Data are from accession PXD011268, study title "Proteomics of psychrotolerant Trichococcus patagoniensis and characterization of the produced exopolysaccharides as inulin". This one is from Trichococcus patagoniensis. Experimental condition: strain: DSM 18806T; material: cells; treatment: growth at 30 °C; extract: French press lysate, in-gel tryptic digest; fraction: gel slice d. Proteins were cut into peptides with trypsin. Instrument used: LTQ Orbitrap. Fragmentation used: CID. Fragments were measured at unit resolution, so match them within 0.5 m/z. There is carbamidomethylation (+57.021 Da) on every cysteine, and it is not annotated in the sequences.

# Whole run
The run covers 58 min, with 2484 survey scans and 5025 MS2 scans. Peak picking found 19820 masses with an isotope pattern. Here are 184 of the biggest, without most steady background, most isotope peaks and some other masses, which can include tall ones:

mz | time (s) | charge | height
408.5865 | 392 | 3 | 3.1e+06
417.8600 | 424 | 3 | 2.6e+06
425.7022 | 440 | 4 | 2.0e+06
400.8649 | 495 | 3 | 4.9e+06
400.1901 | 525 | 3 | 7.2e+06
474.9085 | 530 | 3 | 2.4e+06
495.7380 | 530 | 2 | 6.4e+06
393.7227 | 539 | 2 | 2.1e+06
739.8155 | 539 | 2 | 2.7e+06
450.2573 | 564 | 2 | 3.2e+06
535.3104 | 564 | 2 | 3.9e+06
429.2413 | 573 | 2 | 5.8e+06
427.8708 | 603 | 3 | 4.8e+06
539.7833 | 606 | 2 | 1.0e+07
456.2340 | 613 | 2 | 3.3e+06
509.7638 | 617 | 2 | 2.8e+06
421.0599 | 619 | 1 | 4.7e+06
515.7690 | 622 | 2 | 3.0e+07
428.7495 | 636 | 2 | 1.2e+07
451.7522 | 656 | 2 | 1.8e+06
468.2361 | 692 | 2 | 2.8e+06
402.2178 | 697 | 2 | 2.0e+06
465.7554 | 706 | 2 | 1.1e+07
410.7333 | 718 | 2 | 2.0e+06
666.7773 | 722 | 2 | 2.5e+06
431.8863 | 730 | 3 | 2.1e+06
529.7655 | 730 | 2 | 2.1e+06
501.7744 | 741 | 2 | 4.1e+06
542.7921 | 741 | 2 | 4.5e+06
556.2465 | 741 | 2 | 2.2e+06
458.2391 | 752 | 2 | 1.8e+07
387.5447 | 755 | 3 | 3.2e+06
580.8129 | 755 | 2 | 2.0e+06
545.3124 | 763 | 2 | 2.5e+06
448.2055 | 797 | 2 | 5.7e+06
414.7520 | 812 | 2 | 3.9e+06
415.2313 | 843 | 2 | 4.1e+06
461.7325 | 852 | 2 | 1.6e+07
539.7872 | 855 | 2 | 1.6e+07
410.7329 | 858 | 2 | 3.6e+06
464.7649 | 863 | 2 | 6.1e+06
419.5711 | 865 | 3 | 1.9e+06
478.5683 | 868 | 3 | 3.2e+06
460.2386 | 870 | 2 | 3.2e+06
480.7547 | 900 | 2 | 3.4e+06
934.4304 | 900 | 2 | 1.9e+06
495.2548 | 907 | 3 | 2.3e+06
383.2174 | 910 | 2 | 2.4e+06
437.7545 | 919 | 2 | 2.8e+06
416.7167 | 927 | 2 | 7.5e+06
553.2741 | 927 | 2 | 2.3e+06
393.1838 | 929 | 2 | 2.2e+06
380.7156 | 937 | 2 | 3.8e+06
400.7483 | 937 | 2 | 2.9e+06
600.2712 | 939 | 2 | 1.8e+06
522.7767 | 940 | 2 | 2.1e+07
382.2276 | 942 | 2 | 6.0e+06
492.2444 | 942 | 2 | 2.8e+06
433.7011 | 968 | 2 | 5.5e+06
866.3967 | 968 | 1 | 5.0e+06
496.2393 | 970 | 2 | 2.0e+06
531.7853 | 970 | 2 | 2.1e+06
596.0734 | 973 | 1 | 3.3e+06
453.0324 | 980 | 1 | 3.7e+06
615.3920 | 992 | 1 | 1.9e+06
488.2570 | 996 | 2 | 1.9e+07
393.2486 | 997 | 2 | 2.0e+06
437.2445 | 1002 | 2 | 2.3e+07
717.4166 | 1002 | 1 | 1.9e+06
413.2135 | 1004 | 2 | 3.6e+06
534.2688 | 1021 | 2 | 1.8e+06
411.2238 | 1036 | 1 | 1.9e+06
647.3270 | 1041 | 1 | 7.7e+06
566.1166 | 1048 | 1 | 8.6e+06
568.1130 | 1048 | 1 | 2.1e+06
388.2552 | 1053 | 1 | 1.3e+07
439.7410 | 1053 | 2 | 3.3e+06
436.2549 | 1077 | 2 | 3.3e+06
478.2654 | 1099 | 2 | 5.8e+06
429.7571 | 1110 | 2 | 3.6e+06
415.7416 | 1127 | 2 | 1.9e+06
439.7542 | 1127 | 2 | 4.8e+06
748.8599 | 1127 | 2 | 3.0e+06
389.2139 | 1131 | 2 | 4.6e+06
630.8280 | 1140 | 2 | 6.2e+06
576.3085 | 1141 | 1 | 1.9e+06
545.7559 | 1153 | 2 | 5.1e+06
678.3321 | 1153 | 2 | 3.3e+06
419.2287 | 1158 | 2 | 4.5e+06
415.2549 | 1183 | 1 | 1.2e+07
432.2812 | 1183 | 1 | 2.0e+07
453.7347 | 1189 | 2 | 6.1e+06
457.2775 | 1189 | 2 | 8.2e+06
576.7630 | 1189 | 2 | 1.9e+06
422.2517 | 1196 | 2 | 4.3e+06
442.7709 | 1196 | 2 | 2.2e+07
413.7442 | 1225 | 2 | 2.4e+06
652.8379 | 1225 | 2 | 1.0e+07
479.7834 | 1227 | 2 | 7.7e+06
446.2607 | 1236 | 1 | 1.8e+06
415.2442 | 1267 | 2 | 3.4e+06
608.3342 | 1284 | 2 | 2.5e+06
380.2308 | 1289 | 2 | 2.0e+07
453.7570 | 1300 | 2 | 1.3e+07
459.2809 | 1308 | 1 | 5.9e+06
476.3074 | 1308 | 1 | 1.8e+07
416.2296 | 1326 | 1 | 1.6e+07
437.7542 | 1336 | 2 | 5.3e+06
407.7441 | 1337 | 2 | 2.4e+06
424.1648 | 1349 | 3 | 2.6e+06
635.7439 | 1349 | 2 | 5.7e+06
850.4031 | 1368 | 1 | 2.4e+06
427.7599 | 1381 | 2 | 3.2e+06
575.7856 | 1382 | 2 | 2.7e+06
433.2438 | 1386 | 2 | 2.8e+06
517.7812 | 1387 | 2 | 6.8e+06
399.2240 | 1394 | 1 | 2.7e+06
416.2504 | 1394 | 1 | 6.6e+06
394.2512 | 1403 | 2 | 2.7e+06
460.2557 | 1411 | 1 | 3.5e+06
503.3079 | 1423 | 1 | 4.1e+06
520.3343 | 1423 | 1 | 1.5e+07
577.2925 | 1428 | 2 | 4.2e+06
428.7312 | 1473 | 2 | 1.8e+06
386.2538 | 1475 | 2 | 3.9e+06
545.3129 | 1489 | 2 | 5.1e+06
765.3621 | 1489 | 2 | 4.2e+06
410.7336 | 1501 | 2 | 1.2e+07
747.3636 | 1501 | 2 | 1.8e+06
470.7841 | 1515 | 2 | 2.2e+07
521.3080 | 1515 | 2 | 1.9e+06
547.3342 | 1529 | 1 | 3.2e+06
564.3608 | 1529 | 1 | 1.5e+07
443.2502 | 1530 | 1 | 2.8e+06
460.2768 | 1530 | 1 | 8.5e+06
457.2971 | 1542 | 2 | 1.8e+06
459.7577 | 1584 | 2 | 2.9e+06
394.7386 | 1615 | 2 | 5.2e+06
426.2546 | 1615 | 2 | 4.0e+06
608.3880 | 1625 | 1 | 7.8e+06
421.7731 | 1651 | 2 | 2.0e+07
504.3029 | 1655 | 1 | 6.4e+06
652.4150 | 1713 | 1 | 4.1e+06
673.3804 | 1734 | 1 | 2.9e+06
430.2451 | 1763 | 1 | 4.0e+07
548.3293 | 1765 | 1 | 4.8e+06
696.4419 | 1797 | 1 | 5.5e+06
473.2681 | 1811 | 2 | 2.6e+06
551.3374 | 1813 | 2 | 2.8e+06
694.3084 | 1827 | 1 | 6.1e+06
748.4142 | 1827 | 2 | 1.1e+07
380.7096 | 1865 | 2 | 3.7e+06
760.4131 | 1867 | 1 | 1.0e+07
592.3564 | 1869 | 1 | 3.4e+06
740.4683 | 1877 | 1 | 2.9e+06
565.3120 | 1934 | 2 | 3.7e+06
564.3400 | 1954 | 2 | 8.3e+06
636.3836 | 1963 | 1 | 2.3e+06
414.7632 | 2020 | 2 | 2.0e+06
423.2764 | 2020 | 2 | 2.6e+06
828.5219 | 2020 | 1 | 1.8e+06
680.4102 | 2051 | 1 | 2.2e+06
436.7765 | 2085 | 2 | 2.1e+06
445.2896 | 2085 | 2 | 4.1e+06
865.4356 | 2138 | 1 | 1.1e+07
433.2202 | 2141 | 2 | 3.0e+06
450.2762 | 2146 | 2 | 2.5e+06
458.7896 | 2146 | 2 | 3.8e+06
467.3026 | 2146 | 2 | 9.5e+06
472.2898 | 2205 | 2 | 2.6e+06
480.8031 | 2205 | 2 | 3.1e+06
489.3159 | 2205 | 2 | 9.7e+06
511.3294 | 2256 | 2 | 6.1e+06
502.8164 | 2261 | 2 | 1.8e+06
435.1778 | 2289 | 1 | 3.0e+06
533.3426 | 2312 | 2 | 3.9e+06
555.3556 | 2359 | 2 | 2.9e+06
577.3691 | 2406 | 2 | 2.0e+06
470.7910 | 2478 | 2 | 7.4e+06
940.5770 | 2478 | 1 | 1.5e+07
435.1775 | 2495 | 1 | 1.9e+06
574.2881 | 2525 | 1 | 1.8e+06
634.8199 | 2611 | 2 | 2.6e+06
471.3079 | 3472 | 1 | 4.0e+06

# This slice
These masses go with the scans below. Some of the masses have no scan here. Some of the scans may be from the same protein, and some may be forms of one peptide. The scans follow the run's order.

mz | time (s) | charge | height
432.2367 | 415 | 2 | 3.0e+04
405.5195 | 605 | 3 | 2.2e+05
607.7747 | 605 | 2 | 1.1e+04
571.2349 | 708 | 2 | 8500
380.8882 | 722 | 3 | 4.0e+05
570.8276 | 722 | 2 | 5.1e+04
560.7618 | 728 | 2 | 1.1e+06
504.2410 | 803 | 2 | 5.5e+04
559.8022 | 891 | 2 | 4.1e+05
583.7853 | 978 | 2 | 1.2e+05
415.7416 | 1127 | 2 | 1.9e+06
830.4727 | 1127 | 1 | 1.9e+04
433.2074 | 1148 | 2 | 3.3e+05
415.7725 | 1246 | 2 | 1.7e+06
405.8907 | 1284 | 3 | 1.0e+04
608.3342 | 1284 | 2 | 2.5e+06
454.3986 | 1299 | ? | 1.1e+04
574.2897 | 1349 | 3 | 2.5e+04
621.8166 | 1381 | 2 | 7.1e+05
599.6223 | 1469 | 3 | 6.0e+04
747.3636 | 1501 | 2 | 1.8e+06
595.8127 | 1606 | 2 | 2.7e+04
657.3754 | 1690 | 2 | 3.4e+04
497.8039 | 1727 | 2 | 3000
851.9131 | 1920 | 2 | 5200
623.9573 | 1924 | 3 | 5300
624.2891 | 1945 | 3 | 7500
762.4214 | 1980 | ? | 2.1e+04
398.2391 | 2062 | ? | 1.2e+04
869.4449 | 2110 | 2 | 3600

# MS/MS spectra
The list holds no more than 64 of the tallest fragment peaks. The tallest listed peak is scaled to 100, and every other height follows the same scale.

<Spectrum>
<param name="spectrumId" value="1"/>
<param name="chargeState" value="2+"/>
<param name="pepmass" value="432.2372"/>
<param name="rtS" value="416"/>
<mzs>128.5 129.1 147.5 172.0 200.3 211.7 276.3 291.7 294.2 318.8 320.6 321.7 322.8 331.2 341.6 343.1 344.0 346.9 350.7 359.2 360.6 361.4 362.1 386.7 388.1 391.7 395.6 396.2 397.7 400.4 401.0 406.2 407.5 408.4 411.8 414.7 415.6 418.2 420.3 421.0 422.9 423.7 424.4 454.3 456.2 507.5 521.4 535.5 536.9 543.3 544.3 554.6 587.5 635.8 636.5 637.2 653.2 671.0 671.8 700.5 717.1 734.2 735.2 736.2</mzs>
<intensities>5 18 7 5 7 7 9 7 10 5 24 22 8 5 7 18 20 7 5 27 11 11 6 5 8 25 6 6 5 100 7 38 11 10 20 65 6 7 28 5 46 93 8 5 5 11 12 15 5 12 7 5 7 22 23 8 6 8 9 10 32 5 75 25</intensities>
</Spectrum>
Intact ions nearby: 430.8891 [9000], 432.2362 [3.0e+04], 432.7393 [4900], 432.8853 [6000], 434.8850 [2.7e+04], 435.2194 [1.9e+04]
Match: KVDNIM(ox)K (0.85) / another sequence or form (0.15)
From: DNA-directed RNA polymerase subunit beta' (rpoC, A0A2T5IJC0)
Peak annotations: y1-18 (129.1); a2 (200.3); y2 (294.2); b3 (343.1); parent-18(2+) (422.9); y4 (521.4); y5 (636.5); b6-17 (700.5); y6 (735.2); y6 iso1 (736.2)

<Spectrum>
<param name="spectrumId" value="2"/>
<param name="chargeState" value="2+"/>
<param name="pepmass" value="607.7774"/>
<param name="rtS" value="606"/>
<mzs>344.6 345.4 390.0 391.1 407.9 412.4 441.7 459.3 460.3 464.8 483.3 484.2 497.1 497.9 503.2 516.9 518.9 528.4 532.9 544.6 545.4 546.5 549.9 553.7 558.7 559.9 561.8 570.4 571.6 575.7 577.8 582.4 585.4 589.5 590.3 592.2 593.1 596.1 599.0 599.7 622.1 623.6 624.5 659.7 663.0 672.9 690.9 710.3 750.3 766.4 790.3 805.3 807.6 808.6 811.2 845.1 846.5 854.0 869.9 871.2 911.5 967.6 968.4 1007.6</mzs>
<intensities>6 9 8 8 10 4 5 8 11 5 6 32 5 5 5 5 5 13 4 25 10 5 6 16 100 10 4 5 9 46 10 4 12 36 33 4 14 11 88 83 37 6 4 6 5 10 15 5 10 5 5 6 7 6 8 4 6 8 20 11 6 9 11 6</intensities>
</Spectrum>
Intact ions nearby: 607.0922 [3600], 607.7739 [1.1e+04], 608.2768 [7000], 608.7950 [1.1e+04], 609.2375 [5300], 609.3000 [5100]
Match: CSCGKYNGIR (0.99)
From: DNA-directed RNA polymerase subunit beta' (rpoC, A0A2T5IJC0)
Peak annotations: b3-18 (390.0); b3 (407.9); y8(2+) (484.2); b5 (593.1); parent-18(2+) (599.0); parent-17(2+) (599.7); y5 (622.1); y6 (750.3); y7-17 (790.3)

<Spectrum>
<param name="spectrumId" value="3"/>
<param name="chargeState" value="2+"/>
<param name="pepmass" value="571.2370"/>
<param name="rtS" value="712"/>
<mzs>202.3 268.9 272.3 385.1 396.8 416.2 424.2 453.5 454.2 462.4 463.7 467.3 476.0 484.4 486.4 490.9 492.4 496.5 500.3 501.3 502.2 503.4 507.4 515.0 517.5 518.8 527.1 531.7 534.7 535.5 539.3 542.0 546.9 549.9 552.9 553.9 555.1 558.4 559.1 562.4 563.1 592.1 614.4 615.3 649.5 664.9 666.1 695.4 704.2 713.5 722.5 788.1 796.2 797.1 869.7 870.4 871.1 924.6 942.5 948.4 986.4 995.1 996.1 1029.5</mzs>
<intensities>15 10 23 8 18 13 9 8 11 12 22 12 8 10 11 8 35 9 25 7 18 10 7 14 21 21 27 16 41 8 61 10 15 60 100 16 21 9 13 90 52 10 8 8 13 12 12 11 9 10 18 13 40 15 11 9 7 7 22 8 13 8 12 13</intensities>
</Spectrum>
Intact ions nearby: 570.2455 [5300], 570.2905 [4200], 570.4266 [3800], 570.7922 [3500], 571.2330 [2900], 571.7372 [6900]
Match: CGQM(ox)VM(ox)MPR (0.80) / CGQM(ox)VMM(ox)PR (0.20)
From: DUF951 family protein (C8U37_11310, A0A2T5IIH9)
Peak annotations (first sequence): y2 (272.3); y3-18 (385.1); b4-17 (476.0); y8(2+) (490.9); y4 (549.9); parent-18(2+) (562.4); parent-17(2+) (563.1); b5 (592.1); y6 (796.2); y6 iso1 (797.1)

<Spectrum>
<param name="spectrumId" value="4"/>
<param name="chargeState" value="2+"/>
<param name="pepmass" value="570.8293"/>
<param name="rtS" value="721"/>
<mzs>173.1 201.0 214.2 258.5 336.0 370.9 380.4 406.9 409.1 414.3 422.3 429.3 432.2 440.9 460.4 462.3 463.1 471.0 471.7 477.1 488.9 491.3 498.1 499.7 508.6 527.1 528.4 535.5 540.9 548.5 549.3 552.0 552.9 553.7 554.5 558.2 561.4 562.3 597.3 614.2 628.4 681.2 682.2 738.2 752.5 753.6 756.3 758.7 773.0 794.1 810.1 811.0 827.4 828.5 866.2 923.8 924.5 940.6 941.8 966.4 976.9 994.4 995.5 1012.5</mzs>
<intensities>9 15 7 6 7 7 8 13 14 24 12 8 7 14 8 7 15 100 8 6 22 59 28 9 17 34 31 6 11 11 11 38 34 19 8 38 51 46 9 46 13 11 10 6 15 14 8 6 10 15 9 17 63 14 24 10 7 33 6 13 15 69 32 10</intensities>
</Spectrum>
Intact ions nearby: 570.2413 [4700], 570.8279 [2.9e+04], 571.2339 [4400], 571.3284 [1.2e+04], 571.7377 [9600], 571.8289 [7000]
Match: SLIGRPQNQK (0.99)
From: Large ribosomal subunit protein uL30 (rpmD, A0A2T5IP65)
Peak annotations: a2 (173.1); b2 (201.0); y7(2+) (414.3); y8(2+) (471.0); b5 or y9(2+) (527.1); parent-18(2+) (561.4); y5 (614.2); b7 (752.5); y7 (827.4); y7 iso1 (828.5); b8 (866.2); y8 (940.6); b9 (994.4); b9 iso1 (995.5)

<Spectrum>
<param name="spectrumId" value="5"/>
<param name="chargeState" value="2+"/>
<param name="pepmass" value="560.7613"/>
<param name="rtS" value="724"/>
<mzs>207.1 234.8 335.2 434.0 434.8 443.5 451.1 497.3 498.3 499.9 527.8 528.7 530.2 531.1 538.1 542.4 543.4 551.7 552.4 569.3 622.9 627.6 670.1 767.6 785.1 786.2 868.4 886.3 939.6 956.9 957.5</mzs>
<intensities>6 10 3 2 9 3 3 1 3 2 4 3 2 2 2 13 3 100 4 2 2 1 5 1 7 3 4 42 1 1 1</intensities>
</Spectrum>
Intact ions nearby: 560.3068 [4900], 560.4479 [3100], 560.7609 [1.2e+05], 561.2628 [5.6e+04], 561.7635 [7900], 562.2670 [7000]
Match: YATDTAYSTK (0.99)
From: Peptidoglycan hydrolase (C8U37_109147, A0A2T5IKN3)
Peak annotations: a2 (207.1); b2 (234.8); y3 (335.2); y8-18(2+) (434.8); y8(2+) (443.5); b4 (451.1); y4 (498.3); parent-18(2+) (551.7); y5 (569.3); y6 (670.1); y7 (785.1); y8-18 (868.4); y8 (886.3)

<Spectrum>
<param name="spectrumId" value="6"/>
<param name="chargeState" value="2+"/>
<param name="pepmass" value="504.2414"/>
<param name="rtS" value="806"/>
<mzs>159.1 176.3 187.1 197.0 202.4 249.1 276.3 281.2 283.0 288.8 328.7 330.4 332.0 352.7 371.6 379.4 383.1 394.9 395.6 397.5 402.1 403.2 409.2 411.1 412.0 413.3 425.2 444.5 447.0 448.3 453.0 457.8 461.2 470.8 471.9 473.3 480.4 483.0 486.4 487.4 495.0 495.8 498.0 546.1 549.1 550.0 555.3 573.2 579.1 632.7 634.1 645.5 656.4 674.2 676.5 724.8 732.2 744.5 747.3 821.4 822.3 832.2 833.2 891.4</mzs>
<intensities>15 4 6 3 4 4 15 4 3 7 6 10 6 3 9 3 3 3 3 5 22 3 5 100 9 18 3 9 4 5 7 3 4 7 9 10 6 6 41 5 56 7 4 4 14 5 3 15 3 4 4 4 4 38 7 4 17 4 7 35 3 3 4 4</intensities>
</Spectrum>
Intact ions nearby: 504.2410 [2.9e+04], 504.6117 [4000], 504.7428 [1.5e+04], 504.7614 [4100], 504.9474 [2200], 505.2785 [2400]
Match: SVFTCHTR (0.99)
From: DNA-directed RNA polymerase subunit beta' (rpoC, A0A2T5IJC0)
Peak annotations: a2 (159.1); b2 (187.1); y2 (276.3); y6(2+) (411.1); y3 (413.3); parent-18(2+) (495.0); y4-18 (555.3); y4 (573.2); y5-18 (656.4); y5 (674.2); b6 (732.2); y6 (821.4); y6 iso1 (822.3); b7 (833.2)

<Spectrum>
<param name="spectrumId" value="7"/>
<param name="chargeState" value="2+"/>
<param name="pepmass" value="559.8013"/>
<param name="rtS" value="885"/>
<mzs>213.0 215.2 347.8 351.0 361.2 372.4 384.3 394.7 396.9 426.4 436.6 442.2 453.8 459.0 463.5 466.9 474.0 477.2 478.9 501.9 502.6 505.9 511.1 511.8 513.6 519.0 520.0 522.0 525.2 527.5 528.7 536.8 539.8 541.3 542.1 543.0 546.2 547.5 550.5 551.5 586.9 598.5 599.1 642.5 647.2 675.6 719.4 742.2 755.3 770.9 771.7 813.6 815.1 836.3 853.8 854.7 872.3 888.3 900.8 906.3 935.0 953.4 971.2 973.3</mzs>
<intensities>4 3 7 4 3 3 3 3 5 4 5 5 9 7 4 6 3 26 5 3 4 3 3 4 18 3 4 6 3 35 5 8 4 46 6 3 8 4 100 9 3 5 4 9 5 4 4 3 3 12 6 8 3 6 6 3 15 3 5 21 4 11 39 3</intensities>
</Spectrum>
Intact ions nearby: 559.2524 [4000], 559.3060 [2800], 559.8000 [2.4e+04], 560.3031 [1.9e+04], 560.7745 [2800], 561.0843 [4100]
Match: VLTKAEETVE (0.99)
From: DUF951 family protein (C8U37_11310, A0A2T5IIH9)
Peak annotations: b2 (213.0); b4 (442.2); y8(2+) (453.8); y4 (477.2); b5 (513.6); parent-18(2+) (550.5); b6 (642.5); b8 (872.3); y8-18 (888.3); y8 (906.3); b9-18 (953.4); b9 (971.2)

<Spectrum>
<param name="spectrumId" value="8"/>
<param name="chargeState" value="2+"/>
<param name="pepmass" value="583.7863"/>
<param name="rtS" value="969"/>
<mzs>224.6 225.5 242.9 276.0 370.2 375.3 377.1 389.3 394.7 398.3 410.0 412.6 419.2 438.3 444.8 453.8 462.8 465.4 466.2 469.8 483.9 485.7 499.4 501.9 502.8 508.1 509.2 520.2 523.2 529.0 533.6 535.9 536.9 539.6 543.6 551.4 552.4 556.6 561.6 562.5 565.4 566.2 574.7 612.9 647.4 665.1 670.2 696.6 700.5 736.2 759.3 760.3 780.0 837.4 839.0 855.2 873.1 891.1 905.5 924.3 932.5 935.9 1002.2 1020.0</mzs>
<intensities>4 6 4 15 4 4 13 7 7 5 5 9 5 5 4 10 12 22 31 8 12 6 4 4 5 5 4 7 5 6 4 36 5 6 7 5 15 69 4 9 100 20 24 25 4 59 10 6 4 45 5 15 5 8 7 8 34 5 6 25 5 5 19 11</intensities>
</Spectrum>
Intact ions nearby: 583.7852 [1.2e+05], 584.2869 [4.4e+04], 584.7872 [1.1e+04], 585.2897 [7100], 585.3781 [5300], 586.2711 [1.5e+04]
Match: ELSTAEM(ox)IEK (0.99)
From: Large ribosomal subunit protein uL29 (rpmC, A0A2T5IP75)
Peak annotations: b2 (242.9); y2 (276.0); y8(2+) (462.8); parent-18(2+) (574.7); y5 (665.1); y6 (736.2); y7 (837.4); y8 (924.3)

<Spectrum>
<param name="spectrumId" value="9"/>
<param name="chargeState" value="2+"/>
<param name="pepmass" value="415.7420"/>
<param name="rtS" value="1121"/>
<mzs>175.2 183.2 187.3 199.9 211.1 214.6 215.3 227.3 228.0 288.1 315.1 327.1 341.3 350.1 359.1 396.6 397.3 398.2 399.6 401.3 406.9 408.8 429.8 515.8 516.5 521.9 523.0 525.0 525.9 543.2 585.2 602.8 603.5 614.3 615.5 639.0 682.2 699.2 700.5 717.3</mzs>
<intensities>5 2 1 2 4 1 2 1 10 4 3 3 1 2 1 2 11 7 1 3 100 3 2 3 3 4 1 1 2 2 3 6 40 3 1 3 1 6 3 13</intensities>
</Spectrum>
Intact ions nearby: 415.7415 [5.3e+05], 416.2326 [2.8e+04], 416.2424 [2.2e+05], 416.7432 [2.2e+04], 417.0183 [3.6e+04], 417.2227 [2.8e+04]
Match: INSDIIR (0.99)
From: Small ribosomal subunit protein bS6 (rpsF, A0A2T5IIK8)
Peak annotations: y1 (175.2); b2-17 (211.1); b2 (228.0); y2 (288.1); b3 (315.1); y3 (401.3); parent-18(2+) (406.9); y5-18 (585.2); y5 (603.5); y6-18 (699.2); y6 (717.3)

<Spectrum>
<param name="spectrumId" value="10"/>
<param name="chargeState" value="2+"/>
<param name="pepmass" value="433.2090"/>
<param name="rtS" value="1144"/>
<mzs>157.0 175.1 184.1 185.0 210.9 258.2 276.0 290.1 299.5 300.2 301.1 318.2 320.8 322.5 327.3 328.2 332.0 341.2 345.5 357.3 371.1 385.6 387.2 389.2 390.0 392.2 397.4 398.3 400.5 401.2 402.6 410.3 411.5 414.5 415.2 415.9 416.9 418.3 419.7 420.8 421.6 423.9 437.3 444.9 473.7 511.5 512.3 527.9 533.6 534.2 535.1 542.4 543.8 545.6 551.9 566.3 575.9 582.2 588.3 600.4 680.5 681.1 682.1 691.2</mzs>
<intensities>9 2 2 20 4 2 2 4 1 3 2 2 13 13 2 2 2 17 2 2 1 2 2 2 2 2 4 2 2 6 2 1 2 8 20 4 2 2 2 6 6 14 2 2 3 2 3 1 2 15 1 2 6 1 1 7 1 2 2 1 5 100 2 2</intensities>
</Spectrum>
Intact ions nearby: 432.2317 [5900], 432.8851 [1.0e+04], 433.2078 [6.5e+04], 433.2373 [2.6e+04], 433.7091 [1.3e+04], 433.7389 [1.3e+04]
Match: AIDEFDR (0.99)
From: Small ribosomal subunit protein bS6 (rpsF, A0A2T5IIK8)
Peak annotations: a2 or y1-18 (157.0); b2 (185.0); y2 (290.1); b3 (300.2); y5(2+) (341.2); a4 (401.2); parent-18(2+) (423.9); y3 (437.3); y4 (566.3); y5 (681.1); y5 iso1 (682.1)

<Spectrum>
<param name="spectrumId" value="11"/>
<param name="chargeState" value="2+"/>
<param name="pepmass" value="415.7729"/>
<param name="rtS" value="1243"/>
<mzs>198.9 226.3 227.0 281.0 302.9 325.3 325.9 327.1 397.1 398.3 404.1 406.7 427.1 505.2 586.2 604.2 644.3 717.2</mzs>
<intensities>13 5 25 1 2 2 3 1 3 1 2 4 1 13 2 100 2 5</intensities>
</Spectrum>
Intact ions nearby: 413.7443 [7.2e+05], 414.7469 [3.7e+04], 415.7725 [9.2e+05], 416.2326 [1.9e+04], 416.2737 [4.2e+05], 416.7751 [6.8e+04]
Match: LLVTTVGK (0.80) / LIVTLGSK (0.15)
From: DNA-directed RNA polymerase subunit beta' (rpoC, A0A2T5IJC0), if the peptide is right
Peak annotations (first sequence): a2 (198.9); b2 (227.0); b3 (325.9); parent-18(2+) (406.7); b4 (427.1); y5 (505.2); y6-18 (586.2); y6 (604.2); y7 (717.2)

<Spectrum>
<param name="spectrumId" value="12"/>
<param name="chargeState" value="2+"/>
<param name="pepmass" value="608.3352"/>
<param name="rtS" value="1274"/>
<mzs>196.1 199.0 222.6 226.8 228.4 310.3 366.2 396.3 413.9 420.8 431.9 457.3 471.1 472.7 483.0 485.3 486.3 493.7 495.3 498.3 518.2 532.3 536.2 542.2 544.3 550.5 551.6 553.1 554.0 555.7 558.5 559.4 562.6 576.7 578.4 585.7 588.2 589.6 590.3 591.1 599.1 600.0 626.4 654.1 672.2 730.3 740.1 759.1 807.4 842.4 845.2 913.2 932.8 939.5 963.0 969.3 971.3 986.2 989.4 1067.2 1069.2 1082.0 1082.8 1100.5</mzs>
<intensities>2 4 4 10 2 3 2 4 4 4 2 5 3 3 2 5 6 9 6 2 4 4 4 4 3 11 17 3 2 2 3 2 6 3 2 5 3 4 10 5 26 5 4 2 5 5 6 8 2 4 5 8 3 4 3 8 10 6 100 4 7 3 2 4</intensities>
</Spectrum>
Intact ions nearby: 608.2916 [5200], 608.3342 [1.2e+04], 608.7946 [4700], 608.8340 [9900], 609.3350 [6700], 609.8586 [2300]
Match: IIGSDGEQLGVK (0.99)
From: Translation initiation factor IF-3 (infC, A0A2T5IQY1)
Peak annotations: a2 (199.0); b2 (226.8); y5 (544.3); y11(2+) (551.6); parent-18(2+) (599.1); b7-18 (654.1); b7 (672.2); y7 (730.3); y8 (845.2); b9 (913.2); y10-18 (971.3); y10 (989.4)

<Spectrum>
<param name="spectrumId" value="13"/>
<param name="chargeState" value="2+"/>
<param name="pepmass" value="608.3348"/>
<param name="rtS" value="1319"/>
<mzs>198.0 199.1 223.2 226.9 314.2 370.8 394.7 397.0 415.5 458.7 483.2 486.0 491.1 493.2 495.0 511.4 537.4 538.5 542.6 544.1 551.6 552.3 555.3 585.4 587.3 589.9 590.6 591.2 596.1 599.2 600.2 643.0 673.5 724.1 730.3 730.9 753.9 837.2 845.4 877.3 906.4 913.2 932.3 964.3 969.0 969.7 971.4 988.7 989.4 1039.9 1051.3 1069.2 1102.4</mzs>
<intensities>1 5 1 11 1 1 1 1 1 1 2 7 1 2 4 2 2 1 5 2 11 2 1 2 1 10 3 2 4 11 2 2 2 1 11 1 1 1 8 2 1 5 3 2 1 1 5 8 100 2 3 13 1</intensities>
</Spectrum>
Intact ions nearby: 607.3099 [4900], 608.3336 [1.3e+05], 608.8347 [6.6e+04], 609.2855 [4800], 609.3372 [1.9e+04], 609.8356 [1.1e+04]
The same precursor as scan 12. The peaks in common include that scan's b2, b9, y5, y7, y8, y10 and y11(2+).
Match: IIGSDGEQLGVK (0.99)
From: Translation initiation factor IF-3 (infC, A0A2T5IQY1)
Peak annotations: a2 (199.1); b2 (226.9); b5 (486.0); y10(2+) (495.0); y11-18(2+) (542.6); y5 (544.1); y11(2+) (551.6); parent-18(2+) (599.2); y7 (730.3); y8 (845.4); b9 (913.2); y9 (932.3); y10-18 (971.4); y10 (989.4); b11-18 (1051.3); b11 (1069.2)

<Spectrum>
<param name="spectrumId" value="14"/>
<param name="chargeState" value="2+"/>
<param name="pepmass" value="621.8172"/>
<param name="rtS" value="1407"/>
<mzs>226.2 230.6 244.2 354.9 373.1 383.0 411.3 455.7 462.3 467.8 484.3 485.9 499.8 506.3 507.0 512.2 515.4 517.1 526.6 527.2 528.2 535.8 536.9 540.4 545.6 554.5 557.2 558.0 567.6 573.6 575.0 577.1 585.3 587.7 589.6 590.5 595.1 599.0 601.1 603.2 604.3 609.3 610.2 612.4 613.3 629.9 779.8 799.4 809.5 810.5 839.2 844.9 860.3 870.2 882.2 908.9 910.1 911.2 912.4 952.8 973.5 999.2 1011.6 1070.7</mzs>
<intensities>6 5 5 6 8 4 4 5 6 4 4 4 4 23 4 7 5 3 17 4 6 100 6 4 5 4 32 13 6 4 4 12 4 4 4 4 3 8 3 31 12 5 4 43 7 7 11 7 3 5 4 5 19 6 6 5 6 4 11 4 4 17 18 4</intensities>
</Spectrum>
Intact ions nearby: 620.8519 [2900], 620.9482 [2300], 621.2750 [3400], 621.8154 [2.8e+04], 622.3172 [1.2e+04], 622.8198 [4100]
Match: GDPLTEGSIEPK (0.99)
From: DNA-directed RNA polymerase subunit beta' (rpoC, A0A2T5IJC0)
Peak annotations: y3 (373.1); b4 (383.0); y10-18(2+) (526.6); y10(2+) (535.8); b6-18 (595.1); parent-18(2+) (612.4); y8 (860.3); b9 (870.2); y9 (973.5); b10 (999.2)

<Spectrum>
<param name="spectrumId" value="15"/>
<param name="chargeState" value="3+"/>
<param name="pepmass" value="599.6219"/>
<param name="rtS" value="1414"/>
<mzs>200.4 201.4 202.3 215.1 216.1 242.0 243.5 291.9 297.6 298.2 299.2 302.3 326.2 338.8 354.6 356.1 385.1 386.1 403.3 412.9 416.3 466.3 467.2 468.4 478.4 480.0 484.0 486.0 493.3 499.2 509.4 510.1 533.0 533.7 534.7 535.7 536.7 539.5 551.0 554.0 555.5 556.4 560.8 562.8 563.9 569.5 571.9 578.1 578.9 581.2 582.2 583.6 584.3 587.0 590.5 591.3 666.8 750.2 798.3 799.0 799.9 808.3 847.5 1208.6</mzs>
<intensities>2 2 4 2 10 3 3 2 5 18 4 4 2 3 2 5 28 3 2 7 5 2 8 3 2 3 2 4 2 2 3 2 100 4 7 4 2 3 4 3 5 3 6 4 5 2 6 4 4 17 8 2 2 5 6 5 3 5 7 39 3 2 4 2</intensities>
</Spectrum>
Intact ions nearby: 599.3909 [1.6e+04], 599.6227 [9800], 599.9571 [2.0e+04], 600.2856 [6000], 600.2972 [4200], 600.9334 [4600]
Match: LSPSIDENDFQTKM(ox)R (0.80) / another sequence or form (0.20)
From: Translation initiation factor IF-3 (infC, A0A2T5IQY1), if the peptide is right
Peak annotations: b3 (298.2); b4 (385.1); b4 iso1 (386.1); y13(3+) (533.0); y13(2+) (799.0)

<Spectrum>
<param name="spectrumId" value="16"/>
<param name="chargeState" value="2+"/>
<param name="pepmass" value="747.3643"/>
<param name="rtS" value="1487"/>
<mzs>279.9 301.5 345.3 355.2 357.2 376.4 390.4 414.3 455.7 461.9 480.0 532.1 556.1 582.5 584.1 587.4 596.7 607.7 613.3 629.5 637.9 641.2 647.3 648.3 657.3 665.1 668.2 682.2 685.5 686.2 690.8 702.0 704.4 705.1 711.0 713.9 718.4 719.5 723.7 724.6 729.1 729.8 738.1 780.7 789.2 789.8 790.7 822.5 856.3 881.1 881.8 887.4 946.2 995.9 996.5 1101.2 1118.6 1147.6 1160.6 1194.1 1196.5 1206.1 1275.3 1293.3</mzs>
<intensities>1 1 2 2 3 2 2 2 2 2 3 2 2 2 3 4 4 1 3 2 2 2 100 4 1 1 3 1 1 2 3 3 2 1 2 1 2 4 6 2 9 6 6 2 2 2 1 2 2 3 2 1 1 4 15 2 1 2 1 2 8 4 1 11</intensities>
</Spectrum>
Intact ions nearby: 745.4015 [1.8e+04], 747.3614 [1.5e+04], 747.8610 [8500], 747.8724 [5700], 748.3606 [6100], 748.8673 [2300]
Match: LSPSIDENDFQTK (0.99)
From: Translation initiation factor IF-3 (infC, A0A2T5IQY1)
Peak annotations: a4 (357.2); b6 (613.3); y11(2+) (647.3); y12(2+) (690.8); y8 (996.5); y10 (1196.5); y11 (1293.3)

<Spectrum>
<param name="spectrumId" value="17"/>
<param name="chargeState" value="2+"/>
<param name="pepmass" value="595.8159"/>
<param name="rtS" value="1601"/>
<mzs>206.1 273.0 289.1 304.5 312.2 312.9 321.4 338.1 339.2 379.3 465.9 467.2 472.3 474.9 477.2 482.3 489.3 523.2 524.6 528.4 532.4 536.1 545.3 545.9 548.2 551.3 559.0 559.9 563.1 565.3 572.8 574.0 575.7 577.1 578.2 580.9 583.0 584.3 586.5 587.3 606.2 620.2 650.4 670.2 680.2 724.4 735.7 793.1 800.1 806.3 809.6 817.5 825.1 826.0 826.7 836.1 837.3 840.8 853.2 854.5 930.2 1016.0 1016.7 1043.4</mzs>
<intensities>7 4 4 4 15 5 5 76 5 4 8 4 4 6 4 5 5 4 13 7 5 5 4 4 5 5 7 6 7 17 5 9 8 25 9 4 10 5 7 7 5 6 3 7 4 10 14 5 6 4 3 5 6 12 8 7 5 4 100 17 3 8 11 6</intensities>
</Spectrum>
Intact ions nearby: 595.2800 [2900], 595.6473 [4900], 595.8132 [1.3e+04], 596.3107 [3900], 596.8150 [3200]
Match: (pyro)-QLLTEREYR (0.95)
From: DNA-directed RNA polymerase subunit beta' (rpoC, A0A2T5IJC0)
Peak annotations: y4(2+) (312.2); y2 or b3 (338.1); y3 (467.2); b5-17 (551.3); y4-17 (606.2); b6 (724.4); y6 (853.2); b8 (1016.7)

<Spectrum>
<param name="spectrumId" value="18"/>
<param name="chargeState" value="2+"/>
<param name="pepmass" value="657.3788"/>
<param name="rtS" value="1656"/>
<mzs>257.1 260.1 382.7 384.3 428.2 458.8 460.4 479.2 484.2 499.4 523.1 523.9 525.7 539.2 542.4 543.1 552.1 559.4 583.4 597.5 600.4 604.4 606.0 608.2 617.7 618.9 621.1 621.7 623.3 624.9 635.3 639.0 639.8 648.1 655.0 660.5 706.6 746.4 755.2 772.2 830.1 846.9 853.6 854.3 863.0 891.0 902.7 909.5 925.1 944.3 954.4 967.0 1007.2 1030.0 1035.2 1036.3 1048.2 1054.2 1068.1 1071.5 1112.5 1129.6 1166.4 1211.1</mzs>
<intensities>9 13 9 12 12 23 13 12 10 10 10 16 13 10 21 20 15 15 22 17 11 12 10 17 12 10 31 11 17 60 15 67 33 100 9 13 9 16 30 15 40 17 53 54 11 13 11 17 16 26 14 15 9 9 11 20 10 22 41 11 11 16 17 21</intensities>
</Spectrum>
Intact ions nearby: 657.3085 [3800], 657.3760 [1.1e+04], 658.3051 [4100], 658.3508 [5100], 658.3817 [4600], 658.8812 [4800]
Match: IANANGLTVAELK (0.99)
From: Peptidoglycan hydrolase (C8U37_109147, A0A2T5IKN3)
Peak annotations: y2 (260.1); b5 (484.2); b6-18 (523.1); y5 (559.4); parent-18(2+) (648.1); b8 (755.2); y8 (830.1); b9 (854.3); y9 (944.3); b11-18 (1036.3); y11 (1129.6)

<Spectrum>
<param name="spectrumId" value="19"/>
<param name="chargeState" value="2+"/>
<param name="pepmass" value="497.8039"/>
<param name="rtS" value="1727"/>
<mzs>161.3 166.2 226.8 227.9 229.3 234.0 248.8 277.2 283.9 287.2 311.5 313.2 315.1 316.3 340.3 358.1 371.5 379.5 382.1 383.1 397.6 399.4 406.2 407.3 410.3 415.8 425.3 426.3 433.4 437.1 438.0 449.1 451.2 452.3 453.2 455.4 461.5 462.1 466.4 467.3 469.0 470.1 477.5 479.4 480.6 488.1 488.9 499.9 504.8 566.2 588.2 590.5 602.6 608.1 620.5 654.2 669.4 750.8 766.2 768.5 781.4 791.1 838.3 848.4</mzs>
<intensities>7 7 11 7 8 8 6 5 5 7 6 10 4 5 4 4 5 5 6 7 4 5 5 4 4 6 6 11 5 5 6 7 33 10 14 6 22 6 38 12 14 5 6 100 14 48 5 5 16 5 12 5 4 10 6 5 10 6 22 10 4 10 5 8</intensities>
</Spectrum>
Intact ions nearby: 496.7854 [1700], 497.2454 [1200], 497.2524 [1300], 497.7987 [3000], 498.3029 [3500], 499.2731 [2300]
Match: unassigned

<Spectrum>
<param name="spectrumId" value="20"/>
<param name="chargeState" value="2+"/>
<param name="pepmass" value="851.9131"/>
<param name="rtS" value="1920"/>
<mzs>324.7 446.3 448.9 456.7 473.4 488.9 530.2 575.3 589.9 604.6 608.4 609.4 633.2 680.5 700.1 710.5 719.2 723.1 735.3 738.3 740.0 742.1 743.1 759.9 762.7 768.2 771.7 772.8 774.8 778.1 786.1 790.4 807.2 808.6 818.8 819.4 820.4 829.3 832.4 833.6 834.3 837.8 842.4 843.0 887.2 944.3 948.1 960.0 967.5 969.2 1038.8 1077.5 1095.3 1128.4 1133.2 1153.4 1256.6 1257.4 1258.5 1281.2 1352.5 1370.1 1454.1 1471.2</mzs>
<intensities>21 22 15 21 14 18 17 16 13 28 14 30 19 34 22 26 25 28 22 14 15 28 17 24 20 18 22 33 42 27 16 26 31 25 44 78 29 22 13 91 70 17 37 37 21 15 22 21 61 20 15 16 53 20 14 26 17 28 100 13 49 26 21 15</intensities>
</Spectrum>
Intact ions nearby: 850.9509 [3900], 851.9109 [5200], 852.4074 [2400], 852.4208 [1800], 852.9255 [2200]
Match: SNAATYQDATAYLTGR (0.99)
From: Peptidoglycan hydrolase (C8U37_109147, A0A2T5IKN3)
Peak annotations: y4 (446.3); b6 (608.4); y5 (609.4); y6 or y12(2+) (680.5); b7-17 (719.2); y15(2+) (808.6); parent-18(2+) (843.0); y9 (967.5); b11-17 or y10-18 (1077.5); y10 (1095.3); b12 (1257.4); y11 (1258.5); b13-18 (1352.5)

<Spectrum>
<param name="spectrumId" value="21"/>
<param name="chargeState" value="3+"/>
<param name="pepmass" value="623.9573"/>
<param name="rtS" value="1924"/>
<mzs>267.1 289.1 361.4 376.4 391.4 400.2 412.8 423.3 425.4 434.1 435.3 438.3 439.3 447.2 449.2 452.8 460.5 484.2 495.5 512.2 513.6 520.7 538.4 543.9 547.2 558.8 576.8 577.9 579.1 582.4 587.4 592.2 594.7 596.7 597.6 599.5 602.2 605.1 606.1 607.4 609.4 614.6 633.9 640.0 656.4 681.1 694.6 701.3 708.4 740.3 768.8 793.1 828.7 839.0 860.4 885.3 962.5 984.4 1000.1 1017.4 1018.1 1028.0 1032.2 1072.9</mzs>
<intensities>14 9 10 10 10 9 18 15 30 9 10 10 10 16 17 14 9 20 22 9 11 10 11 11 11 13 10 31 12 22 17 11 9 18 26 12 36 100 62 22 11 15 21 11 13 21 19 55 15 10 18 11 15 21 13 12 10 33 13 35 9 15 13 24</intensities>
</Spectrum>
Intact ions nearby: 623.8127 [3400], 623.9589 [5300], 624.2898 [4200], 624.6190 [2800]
Match: TLGQENPIFMM(ox)SDSGAR (0.65) / TLGQENPIFM(ox)MSDSGAR (0.30)
From: DNA-directed RNA polymerase subunit beta' (rpoC, A0A2T5IJC0)
Peak annotations (first sequence): b4 (400.2); y6 (592.2); y11(2+) (614.6); b11(2+) (640.0); b7 (740.3); y15(2+) (828.7); y9 (1017.4)

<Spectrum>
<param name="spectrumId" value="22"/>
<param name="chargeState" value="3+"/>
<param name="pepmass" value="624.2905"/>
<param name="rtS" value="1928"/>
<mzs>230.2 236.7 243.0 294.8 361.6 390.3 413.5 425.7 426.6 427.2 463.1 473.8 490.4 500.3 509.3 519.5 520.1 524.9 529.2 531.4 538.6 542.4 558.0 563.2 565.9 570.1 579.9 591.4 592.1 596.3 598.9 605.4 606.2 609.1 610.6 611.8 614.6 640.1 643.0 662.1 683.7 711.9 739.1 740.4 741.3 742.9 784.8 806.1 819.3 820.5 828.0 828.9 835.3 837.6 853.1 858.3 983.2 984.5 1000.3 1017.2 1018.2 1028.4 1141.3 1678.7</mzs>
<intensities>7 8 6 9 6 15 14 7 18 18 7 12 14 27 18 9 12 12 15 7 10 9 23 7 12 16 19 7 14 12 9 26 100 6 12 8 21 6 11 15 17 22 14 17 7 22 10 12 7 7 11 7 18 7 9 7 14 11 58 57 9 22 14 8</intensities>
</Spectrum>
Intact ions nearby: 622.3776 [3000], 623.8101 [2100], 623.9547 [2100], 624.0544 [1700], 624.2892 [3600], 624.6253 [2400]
Match: TLGQENPIFMM(ox)SDSGAR picked at isotope +1 (0.90) / TLGQENPIFM(ox)MSDSGAR picked at isotope +1 (0.05)
From: DNA-directed RNA polymerase subunit beta' (rpoC, A0A2T5IJC0)
Peak annotations (first sequence): y4 (390.3); y9(2+) (509.3); b5 (529.2); y10(2+) (565.9); y6 (592.1); y11(2+) (614.6); b11(2+) (640.1); b6 (643.0); b12(2+) (683.7); y7 (739.1); b7 (740.4); b7 iso1 (741.3); b14(2+) (784.8); y15-18(2+) (819.3); b8-18 (835.3); b8 or y8-17 (853.1); b9 (1000.3); y9 (1017.2); y9 iso1 (1018.2)

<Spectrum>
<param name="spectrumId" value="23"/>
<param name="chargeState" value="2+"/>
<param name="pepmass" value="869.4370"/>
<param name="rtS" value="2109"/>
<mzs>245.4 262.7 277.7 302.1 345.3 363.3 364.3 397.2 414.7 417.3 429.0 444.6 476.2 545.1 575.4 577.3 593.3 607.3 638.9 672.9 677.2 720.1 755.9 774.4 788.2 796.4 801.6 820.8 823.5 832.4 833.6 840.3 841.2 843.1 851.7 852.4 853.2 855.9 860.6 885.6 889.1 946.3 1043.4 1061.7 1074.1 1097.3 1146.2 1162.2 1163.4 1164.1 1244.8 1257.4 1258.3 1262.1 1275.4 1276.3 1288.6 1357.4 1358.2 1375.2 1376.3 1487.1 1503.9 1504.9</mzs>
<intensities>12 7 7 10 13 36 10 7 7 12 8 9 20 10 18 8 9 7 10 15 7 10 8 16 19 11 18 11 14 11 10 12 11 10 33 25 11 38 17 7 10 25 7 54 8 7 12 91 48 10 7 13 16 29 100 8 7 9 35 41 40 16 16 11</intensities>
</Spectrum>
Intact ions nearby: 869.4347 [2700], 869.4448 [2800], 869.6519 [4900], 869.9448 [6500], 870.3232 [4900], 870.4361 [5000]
Match: FDSILTDNGAEVIESK (0.99)
From: Small ribosomal subunit protein bS6 (rpsF, A0A2T5IIK8)
Peak annotations: y3 (363.3); y3 iso1 (364.3); y4 (476.2); y5 (575.4); b6 (677.2); b7-18 (774.4); y8 (832.4); parent-18(2+) (860.6); y9 or b9-17 (946.3); y10-18 (1043.4); y10 (1061.7); y11 (1162.2); y12 (1275.4); y12 iso1 (1276.3)

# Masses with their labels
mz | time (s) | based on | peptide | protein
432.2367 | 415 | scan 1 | KVDNIM(ox)K | rpoC
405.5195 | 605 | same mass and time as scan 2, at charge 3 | CSCGKYNGIR | rpoC
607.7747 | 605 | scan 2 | CSCGKYNGIR | rpoC
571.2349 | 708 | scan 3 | CGQM(ox)VM(ox)MPR (site uncertain) | DUF951 family protein (A0A2T5IIH9)
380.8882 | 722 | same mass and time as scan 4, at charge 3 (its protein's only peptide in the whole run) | SLIGRPQNQK | rpmD (rests on one peptide)
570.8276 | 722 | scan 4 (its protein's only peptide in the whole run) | SLIGRPQNQK | rpmD (rests on one peptide)
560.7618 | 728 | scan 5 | YATDTAYSTK | Peptidoglycan hydrolase (A0A2T5IKN3)
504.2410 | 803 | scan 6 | SVFTCHTR | rpoC
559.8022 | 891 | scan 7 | VLTKAEETVE | DUF951 family protein (A0A2T5IIH9)
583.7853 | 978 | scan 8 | ELSTAEM(ox)IEK | rpmC
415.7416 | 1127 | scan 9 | INSDIIR | rpsF
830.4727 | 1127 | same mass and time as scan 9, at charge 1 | INSDIIR | rpsF
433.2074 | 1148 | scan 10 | AIDEFDR | rpsF
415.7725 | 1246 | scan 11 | LLVTTVGK (uncertain) | rpoC, if the peptide is right
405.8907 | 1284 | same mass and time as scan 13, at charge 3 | IIGSDGEQLGVK | infC
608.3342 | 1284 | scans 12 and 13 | IIGSDGEQLGVK | infC
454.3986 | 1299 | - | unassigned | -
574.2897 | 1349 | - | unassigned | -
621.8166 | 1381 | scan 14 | GDPLTEGSIEPK | rpoC
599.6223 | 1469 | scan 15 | LSPSIDENDFQTKM(ox)R (uncertain) | infC, if the peptide is right
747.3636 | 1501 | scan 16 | LSPSIDENDFQTK | infC
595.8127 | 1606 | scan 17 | (pyro)-QLLTEREYR | rpoC
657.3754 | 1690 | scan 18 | IANANGLTVAELK | Peptidoglycan hydrolase (A0A2T5IKN3)
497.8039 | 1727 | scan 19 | unassigned | -
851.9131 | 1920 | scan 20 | SNAATYQDATAYLTGR | Peptidoglycan hydrolase (A0A2T5IKN3)
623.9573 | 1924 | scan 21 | TLGQENPIFMM(ox)SDSGAR (site uncertain) | rpoC
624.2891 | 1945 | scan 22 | TLGQENPIFMM(ox)SDSGAR picked at isotope +1 (site uncertain) | rpoC
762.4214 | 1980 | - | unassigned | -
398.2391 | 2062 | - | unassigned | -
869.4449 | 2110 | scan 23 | FDSILTDNGAEVIESK | rpsF

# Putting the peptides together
- Scans 1, 2, 6, 14, 17, 21 and 22: 6 peptides of DNA-directed RNA polymerase subunit beta' (rpoC, A0A2T5IJC0). These scans cover residues 60-69, 148-156, 679-685, 719-735, 888-895 and 1022-1033 of its 1214 residues. Scan 11 may belong here too.
- Scans 3 and 7: 2 peptides of DUF951 family protein (C8U37_11310, A0A2T5IIH9). These scans cover residues 41-49 and 59-68 of its 68 residues.
- Scans 5, 18 and 20: 3 peptides of Peptidoglycan hydrolase (C8U37_109147, A0A2T5IKN3). These scans cover residues 183-208 and 667-679 of its 1036 residues.
- Scans 9, 10 and 23: 3 peptides of Small ribosomal subunit protein bS6 (rpsF, A0A2T5IIK8). These scans cover residues 26-41, 72-78 and 82-88 of its 97 residues.
- Scans 12, 13 and 16: 2 peptides of Translation initiation factor IF-3 (infC, A0A2T5IQY1). These scans cover residues 14-25 and 86-98 of its 167 residues. Scan 15 may belong here too.